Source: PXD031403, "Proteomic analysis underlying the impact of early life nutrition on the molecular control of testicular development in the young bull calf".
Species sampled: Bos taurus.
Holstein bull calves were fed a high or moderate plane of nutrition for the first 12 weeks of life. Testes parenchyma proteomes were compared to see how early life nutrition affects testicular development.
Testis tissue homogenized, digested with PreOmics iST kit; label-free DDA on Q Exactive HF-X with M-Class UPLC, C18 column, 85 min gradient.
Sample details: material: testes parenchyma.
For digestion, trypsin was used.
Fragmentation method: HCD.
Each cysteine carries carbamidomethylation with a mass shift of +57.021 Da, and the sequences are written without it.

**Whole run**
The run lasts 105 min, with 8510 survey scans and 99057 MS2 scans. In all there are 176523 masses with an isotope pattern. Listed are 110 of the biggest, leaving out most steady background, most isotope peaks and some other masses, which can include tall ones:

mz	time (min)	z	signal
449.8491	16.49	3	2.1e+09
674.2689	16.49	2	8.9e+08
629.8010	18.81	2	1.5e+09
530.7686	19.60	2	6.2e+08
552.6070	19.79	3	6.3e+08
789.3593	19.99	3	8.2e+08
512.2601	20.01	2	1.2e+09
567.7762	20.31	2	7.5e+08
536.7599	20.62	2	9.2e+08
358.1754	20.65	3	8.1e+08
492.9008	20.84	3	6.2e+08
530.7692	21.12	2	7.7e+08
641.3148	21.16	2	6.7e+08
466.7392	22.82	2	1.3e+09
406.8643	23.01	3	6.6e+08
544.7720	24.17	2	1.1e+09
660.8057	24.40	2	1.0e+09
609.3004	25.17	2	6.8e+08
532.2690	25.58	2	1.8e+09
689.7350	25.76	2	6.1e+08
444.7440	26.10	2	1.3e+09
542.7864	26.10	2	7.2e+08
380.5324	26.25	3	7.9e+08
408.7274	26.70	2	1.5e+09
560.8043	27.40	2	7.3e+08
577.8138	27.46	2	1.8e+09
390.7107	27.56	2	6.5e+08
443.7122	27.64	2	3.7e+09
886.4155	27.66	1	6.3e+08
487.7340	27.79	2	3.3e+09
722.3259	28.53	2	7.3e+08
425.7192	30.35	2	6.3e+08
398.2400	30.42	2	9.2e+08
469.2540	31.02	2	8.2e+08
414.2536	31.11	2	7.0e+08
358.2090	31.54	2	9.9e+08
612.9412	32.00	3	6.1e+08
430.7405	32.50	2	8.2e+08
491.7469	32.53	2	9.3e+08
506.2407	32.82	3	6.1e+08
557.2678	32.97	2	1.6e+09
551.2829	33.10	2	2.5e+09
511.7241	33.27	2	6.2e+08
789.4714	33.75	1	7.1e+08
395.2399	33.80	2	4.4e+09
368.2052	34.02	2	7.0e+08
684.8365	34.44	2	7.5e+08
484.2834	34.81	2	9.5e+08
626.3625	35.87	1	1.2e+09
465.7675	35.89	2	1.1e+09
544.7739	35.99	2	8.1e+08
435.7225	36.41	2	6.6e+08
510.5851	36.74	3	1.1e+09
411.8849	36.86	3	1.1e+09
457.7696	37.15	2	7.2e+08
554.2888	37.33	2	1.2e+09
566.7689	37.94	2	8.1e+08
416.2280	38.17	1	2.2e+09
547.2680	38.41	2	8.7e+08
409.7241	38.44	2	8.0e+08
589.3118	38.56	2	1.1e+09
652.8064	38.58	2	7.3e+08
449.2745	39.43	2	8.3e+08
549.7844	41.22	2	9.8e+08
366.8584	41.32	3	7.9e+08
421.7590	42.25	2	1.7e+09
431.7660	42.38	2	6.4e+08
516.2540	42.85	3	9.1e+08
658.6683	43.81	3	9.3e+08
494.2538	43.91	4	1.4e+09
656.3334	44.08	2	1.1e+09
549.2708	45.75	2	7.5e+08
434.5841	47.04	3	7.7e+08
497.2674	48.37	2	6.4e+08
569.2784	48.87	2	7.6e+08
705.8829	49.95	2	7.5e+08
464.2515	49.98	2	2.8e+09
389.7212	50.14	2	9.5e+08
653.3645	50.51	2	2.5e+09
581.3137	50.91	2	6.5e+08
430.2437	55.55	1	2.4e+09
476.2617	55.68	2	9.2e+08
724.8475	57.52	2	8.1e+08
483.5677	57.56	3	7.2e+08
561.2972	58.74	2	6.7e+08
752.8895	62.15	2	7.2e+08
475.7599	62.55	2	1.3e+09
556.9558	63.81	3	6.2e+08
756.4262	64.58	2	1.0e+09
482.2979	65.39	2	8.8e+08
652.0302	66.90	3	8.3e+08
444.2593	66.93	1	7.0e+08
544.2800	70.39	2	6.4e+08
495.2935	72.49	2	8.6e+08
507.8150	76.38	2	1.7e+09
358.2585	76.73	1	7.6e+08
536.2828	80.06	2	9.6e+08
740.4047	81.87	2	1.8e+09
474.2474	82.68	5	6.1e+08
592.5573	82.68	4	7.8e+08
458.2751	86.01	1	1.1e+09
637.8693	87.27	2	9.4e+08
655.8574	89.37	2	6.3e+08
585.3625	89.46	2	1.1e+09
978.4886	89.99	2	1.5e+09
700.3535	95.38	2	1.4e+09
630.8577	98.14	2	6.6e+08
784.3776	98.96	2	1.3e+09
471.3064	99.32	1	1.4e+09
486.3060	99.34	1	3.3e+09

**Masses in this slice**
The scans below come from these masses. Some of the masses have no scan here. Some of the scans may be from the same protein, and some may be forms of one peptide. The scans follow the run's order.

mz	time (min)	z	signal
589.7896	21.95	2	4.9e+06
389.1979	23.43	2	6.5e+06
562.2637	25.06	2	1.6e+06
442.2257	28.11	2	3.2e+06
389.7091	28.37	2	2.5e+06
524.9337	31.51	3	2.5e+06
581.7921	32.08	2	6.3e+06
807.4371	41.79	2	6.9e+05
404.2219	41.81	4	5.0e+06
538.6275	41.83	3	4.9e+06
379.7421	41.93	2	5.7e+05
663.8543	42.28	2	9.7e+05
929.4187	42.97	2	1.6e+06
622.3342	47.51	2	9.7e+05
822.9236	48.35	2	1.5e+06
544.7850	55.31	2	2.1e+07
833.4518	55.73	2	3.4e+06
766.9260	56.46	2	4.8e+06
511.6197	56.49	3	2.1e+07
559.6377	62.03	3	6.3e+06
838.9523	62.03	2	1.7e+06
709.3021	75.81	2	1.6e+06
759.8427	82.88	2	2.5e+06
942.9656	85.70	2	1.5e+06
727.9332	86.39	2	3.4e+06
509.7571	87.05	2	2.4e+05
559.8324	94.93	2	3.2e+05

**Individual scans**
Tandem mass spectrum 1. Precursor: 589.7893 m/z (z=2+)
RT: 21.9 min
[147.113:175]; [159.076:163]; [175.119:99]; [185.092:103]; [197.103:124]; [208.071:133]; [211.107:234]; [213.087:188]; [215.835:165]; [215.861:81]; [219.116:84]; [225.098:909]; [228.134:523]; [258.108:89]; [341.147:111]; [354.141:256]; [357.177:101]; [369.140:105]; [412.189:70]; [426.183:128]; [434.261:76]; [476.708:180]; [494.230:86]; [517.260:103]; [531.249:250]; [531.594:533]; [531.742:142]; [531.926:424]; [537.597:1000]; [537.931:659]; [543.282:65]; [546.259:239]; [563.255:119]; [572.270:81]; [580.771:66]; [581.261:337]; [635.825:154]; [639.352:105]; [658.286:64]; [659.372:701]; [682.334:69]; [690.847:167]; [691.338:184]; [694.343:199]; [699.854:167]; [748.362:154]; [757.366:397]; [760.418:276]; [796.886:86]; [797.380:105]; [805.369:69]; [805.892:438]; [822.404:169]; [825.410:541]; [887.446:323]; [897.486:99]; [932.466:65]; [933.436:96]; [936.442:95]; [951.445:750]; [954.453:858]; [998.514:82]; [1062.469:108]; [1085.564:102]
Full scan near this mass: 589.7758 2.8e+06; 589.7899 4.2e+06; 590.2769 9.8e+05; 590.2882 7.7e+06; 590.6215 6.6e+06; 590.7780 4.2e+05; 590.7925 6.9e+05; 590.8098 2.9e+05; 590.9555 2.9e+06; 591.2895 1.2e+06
Likeliest peptide: VQEQLSM(+15.99)AEK (99%)
Fragment assignments: y1 = 147.11 | y4 = 494.23 | y5 = 581.26 | y6 = 694.34 | y7 = 822.40 | y8 = 951.45 | b2 = 228.13 | b3 = 357.18 | y5-CH4SO = 517.26 | y7-NH3 = 805.37 | y8-CH4SO = 887.45 | y8-H2O = 933.44 | y9-NH3 = 1062.47 | y9-H2O 2+ = 531.25 | y9-NH3 2+ = 531.74 | b2-NH3 = 211.11
Likely interfering peptide: ASPDQNASTHTPQSSLK/3 at m/z 590.29, with b2 = 159.08 | y4 = 434.26 | y6 = 659.37 | y7 = 760.42 | y10 = 1085.56

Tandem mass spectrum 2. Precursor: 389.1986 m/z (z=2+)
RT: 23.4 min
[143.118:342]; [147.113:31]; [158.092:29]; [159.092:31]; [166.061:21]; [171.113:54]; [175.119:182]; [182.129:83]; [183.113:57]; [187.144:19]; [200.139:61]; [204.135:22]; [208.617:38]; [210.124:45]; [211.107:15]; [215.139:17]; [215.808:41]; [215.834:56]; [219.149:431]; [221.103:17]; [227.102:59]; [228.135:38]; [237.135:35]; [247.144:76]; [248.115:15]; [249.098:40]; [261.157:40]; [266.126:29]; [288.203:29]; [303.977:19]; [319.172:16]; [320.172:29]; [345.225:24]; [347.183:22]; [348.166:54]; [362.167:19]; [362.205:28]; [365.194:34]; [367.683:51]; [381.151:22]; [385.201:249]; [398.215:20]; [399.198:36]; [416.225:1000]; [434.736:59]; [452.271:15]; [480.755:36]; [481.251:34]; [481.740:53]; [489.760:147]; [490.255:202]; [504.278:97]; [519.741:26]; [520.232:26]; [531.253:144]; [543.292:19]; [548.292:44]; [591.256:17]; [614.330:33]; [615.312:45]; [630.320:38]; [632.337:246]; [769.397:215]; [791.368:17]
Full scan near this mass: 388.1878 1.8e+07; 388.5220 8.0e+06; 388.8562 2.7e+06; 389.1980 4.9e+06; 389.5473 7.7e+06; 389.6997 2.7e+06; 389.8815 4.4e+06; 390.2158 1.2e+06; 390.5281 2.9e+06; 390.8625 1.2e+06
Likeliest peptide: FVDPGSR (99%)
Fragment assignments: y1 = 175.12 | y3 = 319.17 | y4 = 416.23 | y4 2+ = 208.62 | y5 = 531.25 | y6 = 630.32 | b2 = 247.14 | b3 = 362.17 | y1-NH3 = 158.09 | y4-H2O = 398.22 | y4-NH3 = 399.20 | a2 = 219.15

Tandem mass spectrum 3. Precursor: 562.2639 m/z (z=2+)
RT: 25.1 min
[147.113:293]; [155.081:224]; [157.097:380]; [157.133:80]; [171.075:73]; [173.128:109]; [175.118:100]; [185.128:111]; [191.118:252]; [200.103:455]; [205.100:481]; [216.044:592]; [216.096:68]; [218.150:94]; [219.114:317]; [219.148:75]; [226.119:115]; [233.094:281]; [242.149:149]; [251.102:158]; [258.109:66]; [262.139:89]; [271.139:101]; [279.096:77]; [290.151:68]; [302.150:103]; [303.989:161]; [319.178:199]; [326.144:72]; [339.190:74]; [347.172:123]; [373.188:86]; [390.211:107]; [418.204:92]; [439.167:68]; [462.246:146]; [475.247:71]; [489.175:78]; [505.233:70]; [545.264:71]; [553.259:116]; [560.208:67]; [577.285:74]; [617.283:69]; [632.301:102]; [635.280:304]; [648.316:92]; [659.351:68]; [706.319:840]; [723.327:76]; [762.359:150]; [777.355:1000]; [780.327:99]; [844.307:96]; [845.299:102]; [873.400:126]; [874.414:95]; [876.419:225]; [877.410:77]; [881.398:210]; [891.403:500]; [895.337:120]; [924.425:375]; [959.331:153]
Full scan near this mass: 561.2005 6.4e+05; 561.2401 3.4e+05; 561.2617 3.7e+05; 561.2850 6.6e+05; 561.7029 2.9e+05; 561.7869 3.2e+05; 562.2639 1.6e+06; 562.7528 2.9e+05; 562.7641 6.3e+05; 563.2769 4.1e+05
Likeliest peptide: AGAFAACQEAK (99%)
Fragment assignments: y1 = 147.11 | y2 = 218.15 | y4 = 475.25 | y5 = 635.28 | y6 = 706.32 | y7 = 777.36 | y8 = 924.43 | b3 = 200.10 | b4 = 347.17 | b5 = 418.20 | a4 = 319.18 | a5 = 390.21 | p-H2O 2+ = 553.26 | int AFA = 290.15 | int ACQE = 489.18

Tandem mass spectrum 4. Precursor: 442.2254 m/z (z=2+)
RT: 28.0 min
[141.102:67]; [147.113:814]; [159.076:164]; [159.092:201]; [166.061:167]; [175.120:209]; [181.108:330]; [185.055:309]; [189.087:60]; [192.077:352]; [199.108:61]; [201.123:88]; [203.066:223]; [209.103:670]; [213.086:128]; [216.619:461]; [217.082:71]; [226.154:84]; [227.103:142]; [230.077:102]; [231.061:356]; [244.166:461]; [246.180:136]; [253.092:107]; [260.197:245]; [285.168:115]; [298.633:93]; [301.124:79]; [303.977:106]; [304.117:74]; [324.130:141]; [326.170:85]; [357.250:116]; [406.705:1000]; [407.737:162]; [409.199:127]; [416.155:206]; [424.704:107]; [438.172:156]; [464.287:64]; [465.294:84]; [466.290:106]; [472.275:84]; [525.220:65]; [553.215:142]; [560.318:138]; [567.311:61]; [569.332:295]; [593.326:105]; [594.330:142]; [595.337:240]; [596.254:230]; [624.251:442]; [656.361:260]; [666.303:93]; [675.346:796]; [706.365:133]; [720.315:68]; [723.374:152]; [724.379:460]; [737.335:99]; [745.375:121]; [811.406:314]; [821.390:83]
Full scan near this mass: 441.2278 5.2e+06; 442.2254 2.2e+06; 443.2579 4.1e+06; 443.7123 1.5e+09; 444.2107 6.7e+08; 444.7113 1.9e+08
Likeliest peptide: AHDNWLK (99%)
Fragment assignments: y1 = 147.11 | y2 = 260.20 | y4 = 560.32 | y5 = 675.35 | y6 2+ = 406.71 | b2 = 209.10 | b3 = 324.13 | b4 = 438.17 | b5 = 624.25 | b6 = 737.34 | b5-NH3 2+ = 304.12 | b6-NH3 = 720.32 | a2 = 181.11 | a5 = 596.25 | int DNW = 416.16 | int HDNW = 553.22 | imm W = 159.09

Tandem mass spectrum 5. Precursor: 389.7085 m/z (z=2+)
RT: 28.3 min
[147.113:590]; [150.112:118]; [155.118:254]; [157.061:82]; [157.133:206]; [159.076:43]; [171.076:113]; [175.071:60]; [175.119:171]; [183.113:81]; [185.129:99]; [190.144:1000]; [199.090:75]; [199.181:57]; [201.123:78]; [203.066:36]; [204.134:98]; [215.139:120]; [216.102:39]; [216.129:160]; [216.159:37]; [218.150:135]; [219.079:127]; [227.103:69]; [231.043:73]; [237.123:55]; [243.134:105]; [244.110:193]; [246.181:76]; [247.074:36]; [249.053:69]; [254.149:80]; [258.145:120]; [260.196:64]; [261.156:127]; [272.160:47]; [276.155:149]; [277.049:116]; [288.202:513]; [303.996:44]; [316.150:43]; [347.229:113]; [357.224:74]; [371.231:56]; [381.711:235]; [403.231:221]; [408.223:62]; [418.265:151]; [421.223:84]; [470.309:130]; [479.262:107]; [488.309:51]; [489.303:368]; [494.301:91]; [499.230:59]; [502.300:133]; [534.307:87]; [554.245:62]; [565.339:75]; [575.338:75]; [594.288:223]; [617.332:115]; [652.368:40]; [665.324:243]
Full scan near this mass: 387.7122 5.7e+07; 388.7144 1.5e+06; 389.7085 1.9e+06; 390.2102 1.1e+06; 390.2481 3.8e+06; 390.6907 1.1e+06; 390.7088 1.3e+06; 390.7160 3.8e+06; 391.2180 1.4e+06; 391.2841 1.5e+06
Likeliest peptide: LADAFNK (99%)
Fragment assignments: y1 = 147.11 | y2 = 261.16 | y3 = 408.22 | y4 = 479.26 | y5 = 594.29 | y6 = 665.32 | b2 = 185.13 | a2 = 157.13 | a3 = 272.16

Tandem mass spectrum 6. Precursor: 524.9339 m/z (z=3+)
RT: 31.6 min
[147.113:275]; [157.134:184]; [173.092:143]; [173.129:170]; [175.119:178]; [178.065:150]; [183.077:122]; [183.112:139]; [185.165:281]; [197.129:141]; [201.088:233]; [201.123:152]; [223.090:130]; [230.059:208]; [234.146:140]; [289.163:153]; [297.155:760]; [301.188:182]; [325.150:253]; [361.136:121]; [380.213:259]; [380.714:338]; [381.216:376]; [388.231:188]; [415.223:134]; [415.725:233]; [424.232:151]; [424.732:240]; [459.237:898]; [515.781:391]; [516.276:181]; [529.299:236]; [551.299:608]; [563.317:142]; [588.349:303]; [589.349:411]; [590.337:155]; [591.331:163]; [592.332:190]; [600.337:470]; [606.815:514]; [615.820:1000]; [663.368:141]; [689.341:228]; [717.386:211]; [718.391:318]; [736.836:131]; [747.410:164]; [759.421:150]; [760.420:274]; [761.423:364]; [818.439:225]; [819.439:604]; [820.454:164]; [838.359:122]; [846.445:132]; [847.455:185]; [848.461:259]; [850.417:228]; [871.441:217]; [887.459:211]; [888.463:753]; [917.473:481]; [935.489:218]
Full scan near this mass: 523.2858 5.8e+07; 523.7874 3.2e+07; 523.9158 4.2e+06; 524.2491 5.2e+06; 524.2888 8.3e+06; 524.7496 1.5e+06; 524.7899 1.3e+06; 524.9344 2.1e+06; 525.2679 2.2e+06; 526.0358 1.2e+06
Likeliest peptide: EGGVEALPTREEASK (90%)
Fragment assignments: y1 = 147.11 | y2 = 234.15 | y8 = 917.47 | y8 2+ = 459.24 | y9 2+ = 515.78 | y10 2+ = 551.30 | y11 2+ = 615.82 | y11-H2O 2+ = 606.82 | b4-H2O = 325.15

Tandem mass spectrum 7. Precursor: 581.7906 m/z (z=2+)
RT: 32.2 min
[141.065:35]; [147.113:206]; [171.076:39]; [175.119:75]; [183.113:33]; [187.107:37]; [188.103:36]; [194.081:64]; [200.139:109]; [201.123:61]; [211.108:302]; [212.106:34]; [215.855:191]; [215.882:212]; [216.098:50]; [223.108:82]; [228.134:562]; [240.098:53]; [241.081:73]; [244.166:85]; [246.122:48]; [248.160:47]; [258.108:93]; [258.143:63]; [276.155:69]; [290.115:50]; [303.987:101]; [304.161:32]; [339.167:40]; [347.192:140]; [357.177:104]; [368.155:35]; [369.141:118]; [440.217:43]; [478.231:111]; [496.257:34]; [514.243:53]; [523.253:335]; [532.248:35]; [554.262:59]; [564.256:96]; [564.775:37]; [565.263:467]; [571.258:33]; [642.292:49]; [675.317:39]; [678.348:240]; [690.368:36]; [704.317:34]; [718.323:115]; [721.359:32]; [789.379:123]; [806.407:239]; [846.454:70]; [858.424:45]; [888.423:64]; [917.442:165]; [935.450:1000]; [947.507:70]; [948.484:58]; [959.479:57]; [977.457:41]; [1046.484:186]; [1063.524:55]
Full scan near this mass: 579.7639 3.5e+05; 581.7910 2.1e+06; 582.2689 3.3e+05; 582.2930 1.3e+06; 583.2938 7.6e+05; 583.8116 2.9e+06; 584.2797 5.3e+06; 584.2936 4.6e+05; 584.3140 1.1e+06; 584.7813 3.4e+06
Relative to scan 1, this peptide measures about 16.00 Da lighter. Recurring here: that scan's b2, b3 and y1. Shifted by that mass: scan 1's y4 to 478.23, y5 to 565.26, y6 to 678.35, y7 to 806.41, y8 to 935.45.
Likeliest peptide: VQEQLSMAEK (99%)
Fragment assignments: y1 = 147.11 | y2 = 276.16 | y3 = 347.19 | y4 = 478.23 | y5 = 565.26 | y6 = 678.35 | y7 = 806.41 | y8 = 935.45 | b2 = 228.13 | b3 = 357.18 | y2-H2O = 258.14 | y7-NH3 = 789.38 | y8-H2O = 917.44 | y9-NH3 = 1046.48 | y9-H2O 2+ = 523.25 | b2-NH3 = 211.11 | b3-H2O = 339.17 | a2 = 200.14 | int LS-H2O = 183.11 | int LS = 201.12 | int QE-H2O = 240.10 | int QE = 258.11 | int SMA = 290.12

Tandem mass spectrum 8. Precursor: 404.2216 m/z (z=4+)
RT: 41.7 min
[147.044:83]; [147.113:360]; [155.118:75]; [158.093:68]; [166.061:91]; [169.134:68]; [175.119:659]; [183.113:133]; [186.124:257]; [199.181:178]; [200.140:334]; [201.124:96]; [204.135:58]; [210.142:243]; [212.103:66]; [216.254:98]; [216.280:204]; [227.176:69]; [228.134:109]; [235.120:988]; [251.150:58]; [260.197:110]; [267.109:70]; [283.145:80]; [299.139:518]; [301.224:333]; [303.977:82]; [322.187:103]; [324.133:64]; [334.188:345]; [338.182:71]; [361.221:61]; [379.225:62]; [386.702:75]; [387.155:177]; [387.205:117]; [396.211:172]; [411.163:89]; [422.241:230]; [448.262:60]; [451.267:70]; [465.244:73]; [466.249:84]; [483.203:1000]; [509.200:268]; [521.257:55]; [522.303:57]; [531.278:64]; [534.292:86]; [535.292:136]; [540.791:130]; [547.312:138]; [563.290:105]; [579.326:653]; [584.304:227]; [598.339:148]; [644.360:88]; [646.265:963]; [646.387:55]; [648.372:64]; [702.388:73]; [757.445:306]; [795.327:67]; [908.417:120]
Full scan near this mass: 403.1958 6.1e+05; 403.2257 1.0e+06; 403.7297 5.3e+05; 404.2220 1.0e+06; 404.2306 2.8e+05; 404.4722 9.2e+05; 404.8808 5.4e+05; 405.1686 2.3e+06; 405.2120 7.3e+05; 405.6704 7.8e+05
Likeliest peptide: PHVLSGEHPSAELIK (99%)
Fragment assignments: y1 = 147.11 | y2 = 260.20 | y7 = 757.45 | y7 2+ = 379.23 | y10 2+ = 540.79 | y11 2+ = 584.30 | b2 = 235.12 | b3 = 334.19 | b10 2+ = 521.26 | y6-NH3 2+ = 322.19 | int GEH = 324.13 | int SGEH = 411.16

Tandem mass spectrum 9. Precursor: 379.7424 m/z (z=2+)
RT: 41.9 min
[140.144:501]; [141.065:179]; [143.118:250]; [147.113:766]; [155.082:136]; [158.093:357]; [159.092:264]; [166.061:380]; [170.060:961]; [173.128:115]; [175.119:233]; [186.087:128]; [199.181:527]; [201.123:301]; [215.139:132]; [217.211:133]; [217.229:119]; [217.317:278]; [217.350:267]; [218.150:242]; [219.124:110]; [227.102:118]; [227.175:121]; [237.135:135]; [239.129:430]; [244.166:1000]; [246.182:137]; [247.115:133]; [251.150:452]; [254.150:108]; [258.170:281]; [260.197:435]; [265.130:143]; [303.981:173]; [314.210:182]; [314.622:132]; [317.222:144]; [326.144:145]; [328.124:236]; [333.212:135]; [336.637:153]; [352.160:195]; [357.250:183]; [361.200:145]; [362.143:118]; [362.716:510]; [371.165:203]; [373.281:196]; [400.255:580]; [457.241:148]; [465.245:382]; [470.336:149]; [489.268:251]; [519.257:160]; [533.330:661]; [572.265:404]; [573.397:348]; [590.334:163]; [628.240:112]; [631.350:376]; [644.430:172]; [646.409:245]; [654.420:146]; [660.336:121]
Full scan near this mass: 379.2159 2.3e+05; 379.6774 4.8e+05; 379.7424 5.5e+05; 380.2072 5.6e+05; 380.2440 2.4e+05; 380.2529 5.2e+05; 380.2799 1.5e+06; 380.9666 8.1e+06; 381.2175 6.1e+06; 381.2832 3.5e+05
Likeliest peptide: NASILLK (95%)
Fragment assignments: y1 = 147.11 | y2 = 260.20 | y3 = 373.28 | y5 = 573.40 | y6 = 644.43 | b2 = 186.09 | y6-NH3 2+ = 314.21 | a2 = 158.09

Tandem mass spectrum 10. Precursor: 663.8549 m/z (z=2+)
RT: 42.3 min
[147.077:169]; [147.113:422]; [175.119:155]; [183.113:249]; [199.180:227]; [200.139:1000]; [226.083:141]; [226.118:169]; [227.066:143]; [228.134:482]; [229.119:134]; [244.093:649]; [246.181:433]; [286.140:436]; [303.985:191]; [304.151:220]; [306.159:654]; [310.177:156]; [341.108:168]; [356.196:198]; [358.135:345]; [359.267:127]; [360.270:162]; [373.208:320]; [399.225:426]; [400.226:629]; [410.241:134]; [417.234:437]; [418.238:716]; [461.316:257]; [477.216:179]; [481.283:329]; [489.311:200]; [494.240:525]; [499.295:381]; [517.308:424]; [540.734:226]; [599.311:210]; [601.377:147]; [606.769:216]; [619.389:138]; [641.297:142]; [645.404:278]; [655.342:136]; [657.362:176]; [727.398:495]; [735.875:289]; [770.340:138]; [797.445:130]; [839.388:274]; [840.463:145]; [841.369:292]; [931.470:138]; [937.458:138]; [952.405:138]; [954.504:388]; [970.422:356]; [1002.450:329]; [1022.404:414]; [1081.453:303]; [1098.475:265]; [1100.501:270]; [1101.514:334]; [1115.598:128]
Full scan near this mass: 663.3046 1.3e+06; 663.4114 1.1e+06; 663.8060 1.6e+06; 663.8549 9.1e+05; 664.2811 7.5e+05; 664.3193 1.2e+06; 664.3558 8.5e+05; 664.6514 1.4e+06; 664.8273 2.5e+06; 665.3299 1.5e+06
Likeliest peptide: RLDVDLQNPEK (40%)
Fragment assignments: y1 = 147.11 | y3 = 373.21 | b5 = 599.31 | b7 = 840.46 | b8 = 954.50 | b8-NH3 = 937.46 | p-NH3 2+ = 655.34

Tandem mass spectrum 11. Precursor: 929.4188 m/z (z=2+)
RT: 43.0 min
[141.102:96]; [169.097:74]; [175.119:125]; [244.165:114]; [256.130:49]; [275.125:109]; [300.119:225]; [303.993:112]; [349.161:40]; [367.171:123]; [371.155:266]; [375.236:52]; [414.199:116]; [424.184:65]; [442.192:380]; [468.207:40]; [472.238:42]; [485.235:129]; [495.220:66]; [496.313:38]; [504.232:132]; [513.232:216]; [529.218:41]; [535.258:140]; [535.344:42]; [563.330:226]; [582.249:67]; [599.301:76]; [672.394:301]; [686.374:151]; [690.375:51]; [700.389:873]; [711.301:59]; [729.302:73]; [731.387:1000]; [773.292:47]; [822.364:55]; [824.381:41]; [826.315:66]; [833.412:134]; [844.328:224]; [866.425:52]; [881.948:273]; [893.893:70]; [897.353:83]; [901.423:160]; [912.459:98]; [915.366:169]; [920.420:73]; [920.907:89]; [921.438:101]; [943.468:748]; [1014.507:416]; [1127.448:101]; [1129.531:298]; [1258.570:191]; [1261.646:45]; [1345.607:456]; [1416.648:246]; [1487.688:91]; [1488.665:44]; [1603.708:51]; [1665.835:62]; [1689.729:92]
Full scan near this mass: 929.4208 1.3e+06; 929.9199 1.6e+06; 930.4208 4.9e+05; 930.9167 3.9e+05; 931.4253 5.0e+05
Likeliest peptide: APSDAASEDAPDPVCTVR (99%)
Fragment assignments: y1 = 175.12 | y3 = 375.24 | y4 = 535.26 | y6 = 731.39 | y8 = 943.47 | y9 = 1014.51 | y10 = 1129.53 | y11 = 1258.57 | y12 = 1345.61 | y13 = 1416.65 | y14 = 1487.69 | y16 = 1689.73 | y17 2+ = 893.89 | b2 = 169.10 | b3 = 256.13 | b4 = 371.16 | b5 = 442.19 | b6 = 513.23 | b8 = 729.30 | b9 = 844.33 | b10 = 915.37 | b12 = 1127.45 | b5-H2O = 424.18 | b6-H2O = 495.22 | b7-H2O = 582.25 | b8-H2O = 711.30 | b9-H2O = 826.32 | b10-H2O = 897.35 | a2 = 141.10 | a5 = 414.20 | a6 = 485.24 | p-H2O 2+ = 920.42 | p-NH3 2+ = 920.91 | int PSD = 300.12

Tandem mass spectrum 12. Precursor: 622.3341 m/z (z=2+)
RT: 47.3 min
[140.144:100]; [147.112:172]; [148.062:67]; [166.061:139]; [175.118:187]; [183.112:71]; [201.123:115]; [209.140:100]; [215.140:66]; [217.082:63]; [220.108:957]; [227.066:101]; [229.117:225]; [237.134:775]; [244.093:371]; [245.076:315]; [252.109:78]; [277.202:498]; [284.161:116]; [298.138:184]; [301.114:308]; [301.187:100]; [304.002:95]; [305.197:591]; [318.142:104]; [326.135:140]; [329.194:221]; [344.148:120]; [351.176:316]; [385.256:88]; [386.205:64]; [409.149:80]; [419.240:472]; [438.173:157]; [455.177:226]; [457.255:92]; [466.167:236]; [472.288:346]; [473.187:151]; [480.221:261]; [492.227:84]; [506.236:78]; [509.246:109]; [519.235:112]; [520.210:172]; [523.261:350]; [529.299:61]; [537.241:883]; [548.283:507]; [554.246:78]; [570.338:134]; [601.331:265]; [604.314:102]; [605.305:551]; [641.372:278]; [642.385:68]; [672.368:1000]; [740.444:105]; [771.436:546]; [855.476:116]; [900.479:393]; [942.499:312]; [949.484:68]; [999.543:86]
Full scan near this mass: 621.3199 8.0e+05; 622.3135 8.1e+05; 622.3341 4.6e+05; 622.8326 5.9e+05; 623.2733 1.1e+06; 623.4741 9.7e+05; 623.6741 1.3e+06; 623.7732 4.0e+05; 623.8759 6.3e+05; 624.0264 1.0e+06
Likeliest peptide: STISDVALQPGR (90%)
Fragment assignments: y1 = 175.12 | y3 = 329.19 | y4 = 457.26 | y5 = 570.34 | y6 = 641.37 | y7 = 740.44 | y8 = 855.48 | y9 = 942.50 | y8-H2O 2+ = 419.24 | b3-H2O = 284.16

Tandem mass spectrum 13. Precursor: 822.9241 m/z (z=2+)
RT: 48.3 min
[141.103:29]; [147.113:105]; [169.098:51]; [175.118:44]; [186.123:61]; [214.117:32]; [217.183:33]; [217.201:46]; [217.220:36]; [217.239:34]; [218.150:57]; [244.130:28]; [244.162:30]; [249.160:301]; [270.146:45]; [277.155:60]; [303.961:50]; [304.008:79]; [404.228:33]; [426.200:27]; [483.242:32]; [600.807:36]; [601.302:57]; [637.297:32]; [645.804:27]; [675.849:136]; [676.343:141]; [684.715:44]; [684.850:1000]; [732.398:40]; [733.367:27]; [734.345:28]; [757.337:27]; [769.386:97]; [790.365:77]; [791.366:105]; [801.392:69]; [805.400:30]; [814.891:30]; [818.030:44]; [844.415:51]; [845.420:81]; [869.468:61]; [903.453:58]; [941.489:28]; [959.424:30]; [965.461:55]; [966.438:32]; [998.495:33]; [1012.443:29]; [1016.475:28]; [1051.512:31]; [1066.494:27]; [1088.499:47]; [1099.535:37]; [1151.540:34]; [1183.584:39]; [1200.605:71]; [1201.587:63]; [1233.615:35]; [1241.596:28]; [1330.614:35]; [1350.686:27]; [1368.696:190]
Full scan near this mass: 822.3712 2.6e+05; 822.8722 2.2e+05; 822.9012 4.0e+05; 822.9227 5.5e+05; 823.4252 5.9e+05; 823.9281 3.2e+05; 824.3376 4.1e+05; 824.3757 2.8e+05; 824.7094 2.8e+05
Likeliest peptide: YIPATTEHTVQWAK (99%)
Fragment assignments: y1 = 147.11 | y2 = 218.15 | y3 = 404.23 | y6 = 732.40 | y7 = 869.47 | y8 = 998.50 | y9 = 1099.54 | y10 = 1200.61 | y10 2+ = 600.81 | y12 = 1368.70 | y12 2+ = 684.85 | b2 = 277.16 | b11 = 1241.60 | y10-NH3 = 1183.58 | y12-H2O = 1350.69 | y12-H2O 2+ = 675.85 | y12-NH3 2+ = 676.34 | a2 = 249.16 | int PA-CO = 141.10 | int PA = 169.10 | int PAT = 270.15 | int PATTEH = 637.30

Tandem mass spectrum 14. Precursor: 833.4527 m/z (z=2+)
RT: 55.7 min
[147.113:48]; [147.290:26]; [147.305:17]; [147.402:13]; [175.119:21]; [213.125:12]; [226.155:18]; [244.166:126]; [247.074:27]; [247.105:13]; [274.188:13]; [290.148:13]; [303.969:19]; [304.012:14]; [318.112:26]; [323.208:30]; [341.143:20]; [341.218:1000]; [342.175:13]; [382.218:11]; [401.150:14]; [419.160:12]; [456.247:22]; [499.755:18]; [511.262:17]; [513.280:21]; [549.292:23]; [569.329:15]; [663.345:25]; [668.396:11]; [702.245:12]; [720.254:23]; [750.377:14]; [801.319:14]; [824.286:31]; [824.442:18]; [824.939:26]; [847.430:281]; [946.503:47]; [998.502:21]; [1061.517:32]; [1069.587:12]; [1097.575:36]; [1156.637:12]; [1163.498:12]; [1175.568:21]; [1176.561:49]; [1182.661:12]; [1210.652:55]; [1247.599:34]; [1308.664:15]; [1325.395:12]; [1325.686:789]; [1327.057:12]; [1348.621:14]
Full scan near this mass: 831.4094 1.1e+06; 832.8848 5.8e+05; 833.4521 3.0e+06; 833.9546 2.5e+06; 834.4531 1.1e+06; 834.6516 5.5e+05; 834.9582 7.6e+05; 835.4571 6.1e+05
Likeliest peptide: GPAREPQVYVLDPPK (99%)
Fragment assignments: y1 = 147.11 | y2 = 244.17 | y3 = 341.22 | y4 = 456.25 | y5 = 569.33 | y6 = 668.40 | b4 = 382.22 | b5 = 511.26 | b9 = 998.50 | b9 2+ = 499.76 | b10 = 1097.58 | b10 2+ = 549.29 | b11 = 1210.65 | b12 = 1325.69 | b12 2+ = 663.35 | y2-H2O = 226.16 | y3-H2O = 323.21 | b12-NH3 = 1308.66 | a11 = 1182.66 | p-H2O 2+ = 824.44 | p-NH3 2+ = 824.94

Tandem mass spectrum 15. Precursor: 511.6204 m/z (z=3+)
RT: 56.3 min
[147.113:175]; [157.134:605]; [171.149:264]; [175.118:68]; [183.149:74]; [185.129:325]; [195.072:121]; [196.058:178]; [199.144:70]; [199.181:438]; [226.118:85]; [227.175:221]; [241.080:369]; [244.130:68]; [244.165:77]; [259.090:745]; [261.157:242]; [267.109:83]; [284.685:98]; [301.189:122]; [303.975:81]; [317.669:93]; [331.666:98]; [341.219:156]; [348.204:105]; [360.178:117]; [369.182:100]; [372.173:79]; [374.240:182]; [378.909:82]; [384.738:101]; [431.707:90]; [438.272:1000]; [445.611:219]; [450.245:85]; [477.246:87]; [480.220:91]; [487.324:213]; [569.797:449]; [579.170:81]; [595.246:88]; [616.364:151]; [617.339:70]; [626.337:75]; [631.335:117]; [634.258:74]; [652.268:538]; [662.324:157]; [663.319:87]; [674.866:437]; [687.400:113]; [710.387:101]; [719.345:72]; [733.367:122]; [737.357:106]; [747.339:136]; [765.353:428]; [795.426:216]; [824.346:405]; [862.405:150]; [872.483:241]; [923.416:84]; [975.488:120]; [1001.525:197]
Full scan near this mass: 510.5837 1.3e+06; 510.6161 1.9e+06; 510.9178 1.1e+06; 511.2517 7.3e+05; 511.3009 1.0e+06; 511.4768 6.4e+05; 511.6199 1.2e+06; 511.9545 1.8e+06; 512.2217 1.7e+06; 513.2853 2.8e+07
Likeliest peptide: LAPLHEGGAAELLNK (99%)
Fragment assignments: y1 = 147.11 | y2 = 261.16 | y3 = 374.24 | y4 = 487.32 | y4 2+ = 244.17 | y5 = 616.36 | y6 = 687.40 | y9 = 872.48 | y10 = 1001.53 | y11 2+ = 569.80 | y12 2+ = 626.34 | y13 2+ = 674.87 | y14 2+ = 710.39 | b2 = 185.13 | y2-NH3 = 244.13 | y12-H2O 2+ = 617.34 | b10-H2O 2+ = 450.25 | a2 = 157.13 | int LLN = 341.22 | int PLH = 348.20 | int PLHE = 477.25

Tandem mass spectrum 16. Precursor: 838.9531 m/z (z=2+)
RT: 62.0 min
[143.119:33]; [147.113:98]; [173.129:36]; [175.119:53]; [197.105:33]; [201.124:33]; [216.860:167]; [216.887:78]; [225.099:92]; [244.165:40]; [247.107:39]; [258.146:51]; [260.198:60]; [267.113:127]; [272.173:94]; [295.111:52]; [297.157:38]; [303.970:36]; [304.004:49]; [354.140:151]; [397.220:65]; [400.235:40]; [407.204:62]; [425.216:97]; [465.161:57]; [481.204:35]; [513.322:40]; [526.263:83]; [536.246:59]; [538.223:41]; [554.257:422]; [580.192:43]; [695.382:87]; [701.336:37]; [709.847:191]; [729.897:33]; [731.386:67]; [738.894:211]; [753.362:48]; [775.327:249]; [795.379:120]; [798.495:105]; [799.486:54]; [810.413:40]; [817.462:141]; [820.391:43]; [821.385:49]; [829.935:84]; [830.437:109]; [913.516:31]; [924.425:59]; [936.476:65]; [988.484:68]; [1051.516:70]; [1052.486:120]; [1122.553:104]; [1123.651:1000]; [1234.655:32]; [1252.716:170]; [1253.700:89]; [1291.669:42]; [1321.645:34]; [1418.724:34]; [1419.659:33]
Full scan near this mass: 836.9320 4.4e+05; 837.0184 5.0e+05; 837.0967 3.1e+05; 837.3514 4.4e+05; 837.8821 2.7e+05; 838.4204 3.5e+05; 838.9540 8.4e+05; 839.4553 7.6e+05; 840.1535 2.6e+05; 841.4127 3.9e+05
Likeliest peptide: TVSHEPLDTALLQPR (99%)
Fragment assignments: y1 = 175.12 | y2 = 272.17 | y3 = 400.24 | y4 = 513.32 | y7 = 798.50 | y8 = 913.52 | y10 = 1123.65 | y11 = 1252.72 | y12 2+ = 695.38 | y13 2+ = 738.89 | b2 = 201.12 | b4 = 425.22 | b5 = 554.26 | b10 = 1051.52 | b10 2+ = 526.26 | y13-H2O 2+ = 729.90 | b4-H2O = 407.20 | b5-H2O = 536.25 | a2 = 173.13 | a4 = 397.22 | p-H2O 2+ = 829.94 | p-NH3 2+ = 830.44 | int SH-CO = 197.11 | int SH = 225.10 | int SHE = 354.14

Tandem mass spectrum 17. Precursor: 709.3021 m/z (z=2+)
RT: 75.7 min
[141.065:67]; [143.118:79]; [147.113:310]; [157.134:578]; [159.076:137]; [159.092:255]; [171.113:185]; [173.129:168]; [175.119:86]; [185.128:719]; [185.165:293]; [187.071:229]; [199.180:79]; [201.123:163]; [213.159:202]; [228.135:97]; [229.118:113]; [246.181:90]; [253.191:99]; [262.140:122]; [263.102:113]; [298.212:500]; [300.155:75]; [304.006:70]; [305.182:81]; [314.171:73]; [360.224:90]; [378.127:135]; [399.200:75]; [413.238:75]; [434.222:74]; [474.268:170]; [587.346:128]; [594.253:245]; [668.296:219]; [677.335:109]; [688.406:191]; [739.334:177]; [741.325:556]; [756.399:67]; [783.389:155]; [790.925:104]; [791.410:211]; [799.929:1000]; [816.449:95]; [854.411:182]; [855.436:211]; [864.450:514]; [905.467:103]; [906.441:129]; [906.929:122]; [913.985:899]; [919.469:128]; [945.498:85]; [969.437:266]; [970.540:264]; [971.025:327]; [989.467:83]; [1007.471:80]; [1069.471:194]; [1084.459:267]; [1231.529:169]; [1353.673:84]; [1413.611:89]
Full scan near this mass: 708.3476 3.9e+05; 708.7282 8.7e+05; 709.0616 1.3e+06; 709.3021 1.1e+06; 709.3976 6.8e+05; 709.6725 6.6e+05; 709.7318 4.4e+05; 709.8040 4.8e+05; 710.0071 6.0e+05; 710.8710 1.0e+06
Likeliest peptide: GEFDDLFCESAK (99%)
Fragment assignments: y1 = 147.11 | y3 = 305.18 | y4 = 434.22 | y5 = 594.25 | y6 = 741.33 | y7 = 854.41 | y8 = 969.44 | y9 = 1084.46 | y10 = 1231.53 | b2 = 187.07 | y2-NH3 = 201.12 | a2 = 159.08 | int FDD = 378.13
Likely interfering peptide: ALIVEPSRELAEQTLNNVK/3 at m/z 708.73, with b2 = 185.13 | y2 = 246.18 | b3 = 298.21 | y3 = 360.22 | y4 = 474.27 | y8 = 945.50

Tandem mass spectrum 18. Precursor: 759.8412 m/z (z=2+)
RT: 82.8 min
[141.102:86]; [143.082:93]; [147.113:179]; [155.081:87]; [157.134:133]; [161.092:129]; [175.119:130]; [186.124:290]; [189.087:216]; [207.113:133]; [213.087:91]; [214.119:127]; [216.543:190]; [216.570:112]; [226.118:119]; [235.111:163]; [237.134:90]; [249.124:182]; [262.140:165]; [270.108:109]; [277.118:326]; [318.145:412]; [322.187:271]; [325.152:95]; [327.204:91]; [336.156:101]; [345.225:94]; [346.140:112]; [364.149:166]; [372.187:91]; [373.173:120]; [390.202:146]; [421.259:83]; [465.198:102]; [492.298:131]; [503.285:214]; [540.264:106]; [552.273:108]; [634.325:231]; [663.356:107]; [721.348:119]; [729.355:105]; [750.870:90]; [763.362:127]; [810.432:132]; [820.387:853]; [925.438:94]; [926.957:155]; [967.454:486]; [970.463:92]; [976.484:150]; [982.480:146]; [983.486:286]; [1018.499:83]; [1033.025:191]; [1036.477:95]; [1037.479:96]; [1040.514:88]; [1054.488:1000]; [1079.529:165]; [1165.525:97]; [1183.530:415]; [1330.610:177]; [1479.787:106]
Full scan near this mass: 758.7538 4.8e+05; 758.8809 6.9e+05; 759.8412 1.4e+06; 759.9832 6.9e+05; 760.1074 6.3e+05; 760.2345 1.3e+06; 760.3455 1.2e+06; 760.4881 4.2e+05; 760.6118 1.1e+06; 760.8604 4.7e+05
Likeliest peptide: TSFESFGEMLQDK (99%)
Fragment assignments: y1 = 147.11 | y2 = 262.14 | y3 = 390.20 | y4 = 503.29 | y5 = 634.33 | y6 = 763.36 | y7 = 820.39 | y8 = 967.45 | y9 = 1054.49 | y10 = 1183.53 | y11 = 1330.61 | b2 = 189.09 | b3 = 336.16 | b4 = 465.20 | y3-H2O = 372.19 | y3-NH3 = 373.17 | y9-H2O = 1036.48 | y10-H2O = 1165.53 | b3-H2O = 318.15 | a2 = 161.09 | int FE-CO = 249.12 | int FE = 277.12 | int SFE-H2O = 346.14 | int SFE = 364.15 | y9-H2O isotope = 1037.48

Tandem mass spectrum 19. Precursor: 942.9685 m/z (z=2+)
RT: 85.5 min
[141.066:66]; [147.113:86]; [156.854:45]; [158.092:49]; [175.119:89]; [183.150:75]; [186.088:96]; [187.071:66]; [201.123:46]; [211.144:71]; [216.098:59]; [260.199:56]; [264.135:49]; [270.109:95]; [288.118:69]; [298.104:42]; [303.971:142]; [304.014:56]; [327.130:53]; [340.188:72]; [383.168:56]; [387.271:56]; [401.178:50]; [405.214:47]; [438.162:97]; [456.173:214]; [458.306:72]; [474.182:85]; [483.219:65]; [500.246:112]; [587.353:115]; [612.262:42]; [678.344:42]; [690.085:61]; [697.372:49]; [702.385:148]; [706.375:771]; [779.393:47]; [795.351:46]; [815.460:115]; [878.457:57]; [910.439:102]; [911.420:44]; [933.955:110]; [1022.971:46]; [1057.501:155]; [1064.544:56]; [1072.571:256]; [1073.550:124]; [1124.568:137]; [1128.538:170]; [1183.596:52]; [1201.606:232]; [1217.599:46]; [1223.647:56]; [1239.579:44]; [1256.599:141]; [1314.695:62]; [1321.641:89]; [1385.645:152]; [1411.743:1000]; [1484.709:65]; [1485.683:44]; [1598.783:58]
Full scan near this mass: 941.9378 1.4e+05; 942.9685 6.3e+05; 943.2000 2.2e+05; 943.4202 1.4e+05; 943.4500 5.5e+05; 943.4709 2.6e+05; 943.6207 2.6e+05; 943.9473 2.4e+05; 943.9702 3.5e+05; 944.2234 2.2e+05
Likeliest peptide: GTEGEPLEEQLDEALVR (90%)
Fragment assignments: y1 = 175.12 | y3 = 387.27 | y4 = 458.31 | y5 = 587.35 | y6 = 702.39 | y7 = 815.46 | y9 = 1072.57 | y10 = 1201.61 | y11 = 1314.70 | y12 = 1411.74 | y12 2+ = 706.38 | b3 = 288.12 | b5 = 474.18 | y1-NH3 = 158.09 | y10-H2O = 1183.60 | y12-H2O 2+ = 697.37 | b2-H2O = 141.07 | b3-H2O = 270.11 | b4-H2O = 327.13 | b5-H2O = 456.17 | b8-H2O = 795.35 | p-H2O 2+ = 933.96 | int PL-CO = 183.15 | int EG = 187.07 | int PL = 211.14 | int EPL = 340.19

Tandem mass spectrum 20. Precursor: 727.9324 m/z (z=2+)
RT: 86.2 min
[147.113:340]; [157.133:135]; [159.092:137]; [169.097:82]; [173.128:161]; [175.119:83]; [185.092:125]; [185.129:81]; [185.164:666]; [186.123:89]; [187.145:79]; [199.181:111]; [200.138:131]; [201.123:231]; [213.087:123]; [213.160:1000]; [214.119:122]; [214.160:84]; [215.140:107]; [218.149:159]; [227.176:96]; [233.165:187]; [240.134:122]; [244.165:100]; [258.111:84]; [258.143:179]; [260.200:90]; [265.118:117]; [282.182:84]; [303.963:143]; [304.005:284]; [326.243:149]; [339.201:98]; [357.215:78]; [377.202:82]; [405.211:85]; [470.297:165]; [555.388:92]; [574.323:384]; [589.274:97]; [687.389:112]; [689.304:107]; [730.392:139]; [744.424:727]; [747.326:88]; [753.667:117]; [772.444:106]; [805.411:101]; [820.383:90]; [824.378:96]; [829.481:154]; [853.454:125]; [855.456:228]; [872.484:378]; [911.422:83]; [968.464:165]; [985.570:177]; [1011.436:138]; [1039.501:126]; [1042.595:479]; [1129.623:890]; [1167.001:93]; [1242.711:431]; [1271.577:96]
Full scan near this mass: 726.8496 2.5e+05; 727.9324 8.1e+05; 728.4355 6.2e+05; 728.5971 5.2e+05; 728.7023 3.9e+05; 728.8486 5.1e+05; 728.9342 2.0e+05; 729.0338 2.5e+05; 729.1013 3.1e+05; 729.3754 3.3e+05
Likeliest peptide: VLLSGLQGLGAEVAK (99%)
Fragment assignments: y1 = 147.11 | y2 = 218.15 | y6 = 574.32 | y8 = 744.42 | y9 = 872.48 | y10 = 985.57 | y11 = 1042.60 | y12 = 1129.62 | y13 = 1242.71 | b2 = 213.16 | b3 = 326.24 | b5 = 470.30 | y2-H2O = 200.14 | y2-NH3 = 201.12 | y9-NH3 = 855.46 | a2 = 185.16 | int LL-CO = 199.18 | int LL = 227.18 | int LSG-H2O = 240.13 | int GAE = 258.11 | int LSG = 258.14 | b2 isotope = 214.16

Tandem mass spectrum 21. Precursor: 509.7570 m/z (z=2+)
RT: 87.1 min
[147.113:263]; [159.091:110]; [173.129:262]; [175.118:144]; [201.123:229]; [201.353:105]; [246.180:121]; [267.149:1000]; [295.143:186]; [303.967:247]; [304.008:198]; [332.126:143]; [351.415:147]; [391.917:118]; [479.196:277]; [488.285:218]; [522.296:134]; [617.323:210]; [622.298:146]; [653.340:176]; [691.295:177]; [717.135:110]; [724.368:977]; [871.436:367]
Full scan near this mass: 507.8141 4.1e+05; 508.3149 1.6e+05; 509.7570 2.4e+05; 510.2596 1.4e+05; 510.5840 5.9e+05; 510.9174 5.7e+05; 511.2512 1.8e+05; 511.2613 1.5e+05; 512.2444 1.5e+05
Likeliest peptide: FFAMEFVK (99%)
Fragment assignments: y1 = 147.11 | y2 = 246.18 | y4 = 522.30 | y5 = 653.34 | y6 = 724.37 | y7 = 871.44 | b2 = 295.14 | a2 = 267.15 | int AME = 332.13 | int FAME = 479.20

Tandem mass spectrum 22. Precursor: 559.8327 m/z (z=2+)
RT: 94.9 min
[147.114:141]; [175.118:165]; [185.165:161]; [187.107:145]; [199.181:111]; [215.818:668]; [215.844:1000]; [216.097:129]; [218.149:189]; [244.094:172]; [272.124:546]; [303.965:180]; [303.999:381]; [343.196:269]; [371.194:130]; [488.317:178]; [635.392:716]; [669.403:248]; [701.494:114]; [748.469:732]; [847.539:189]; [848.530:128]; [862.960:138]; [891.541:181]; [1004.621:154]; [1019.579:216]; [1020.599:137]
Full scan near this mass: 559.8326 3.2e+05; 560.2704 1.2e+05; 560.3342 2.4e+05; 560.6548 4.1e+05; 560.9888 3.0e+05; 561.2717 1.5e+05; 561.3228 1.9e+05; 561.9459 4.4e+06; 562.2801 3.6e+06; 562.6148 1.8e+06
Likeliest peptide: VGDVIFLLSR (99%)
Fragment assignments: y1 = 175.12 | y4 = 488.32 | y5 = 635.39 | y6 = 748.47 | y7 = 847.54 | y9 = 1019.58 | b3 = 272.12 | b4 = 371.19 | a4 = 343.20

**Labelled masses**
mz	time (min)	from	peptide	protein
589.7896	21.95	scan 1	VQEQLSM(+15.99)AEK	LZTFL1
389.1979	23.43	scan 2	FVDPGSR	MIA3
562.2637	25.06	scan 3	AGAFAACQEAK	UBR1
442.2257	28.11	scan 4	AHDNWLK	MIA3
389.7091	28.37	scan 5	LADAFNK	UBR1
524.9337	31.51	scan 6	EGGVEALPTREEASK	PNMA6E
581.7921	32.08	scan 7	VQEQLSMAEK	LZTFL1
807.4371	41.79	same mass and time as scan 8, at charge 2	PHVLSGEHPSAELIK	MIA3
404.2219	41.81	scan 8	PHVLSGEHPSAELIK	MIA3
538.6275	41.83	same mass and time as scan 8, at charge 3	PHVLSGEHPSAELIK	MIA3
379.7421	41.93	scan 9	NASILLK	ANKHD1
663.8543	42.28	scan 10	RLDVDLQNPEK (only a guess)	MIA3, if the peptide is right
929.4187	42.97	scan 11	APSDAASEDAPDPVCTVR	UBA7
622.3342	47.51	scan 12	STISDVALQPGR	COX15
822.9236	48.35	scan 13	YIPATTEHTVQWAK	UBA7
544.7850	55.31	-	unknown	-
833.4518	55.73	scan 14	GPAREPQVYVLDPPK	Ig-like domain-containing protein (A0AAA9T0J6)
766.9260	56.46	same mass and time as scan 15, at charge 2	LAPLHEGGAAELLNK	LZTFL1
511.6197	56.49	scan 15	LAPLHEGGAAELLNK	LZTFL1
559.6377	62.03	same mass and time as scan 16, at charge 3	TVSHEPLDTALLQPR	UBA7
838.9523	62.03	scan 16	TVSHEPLDTALLQPR	UBA7
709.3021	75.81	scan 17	GEFDDLFCESAK	UBA7
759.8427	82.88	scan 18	TSFESFGEMLQDK	MIA3
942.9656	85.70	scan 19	GTEGEPLEEQLDEALVR	UBA7
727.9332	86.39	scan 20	VLLSGLQGLGAEVAK	UBA7
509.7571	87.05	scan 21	FFAMEFVK	UBR1
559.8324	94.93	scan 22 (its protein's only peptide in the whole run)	VGDVIFLLSR	NCF4 (rests on one peptide)

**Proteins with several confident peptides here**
- Scans 1, 7 and 15: 2 peptides of Leucine zipper transcription factor-like protein 1 (LZTFL1, Q3ZBL4). These scans cover residues 138-152 and 250-259 of its 299 residues.
- Scans 2, 4, 8 and 18: 4 peptides of Transport and Golgi organization protein 1 homolog (MIA3, Q0VC16). These scans cover residues 225-237, 605-619, 883-889 and 1595-1601 of its 1905 residues. Scan 10 may belong here too.
- Scans 3, 5 and 21: 3 peptides of E3 ubiquitin-protein ligase (UBR1, E1BIW0). These scans cover residues 273-283, 387-394 and 717-723 of its 1753 residues.
- Scans 11, 13, 16, 17, 19 and 20: 6 peptides of Ubiquitin like modifier activating enzyme 7 (UBA7, F6Q4D3). These scans cover residues 35-49, 261-275, 330-346 and 583-626 of its 1001 residues.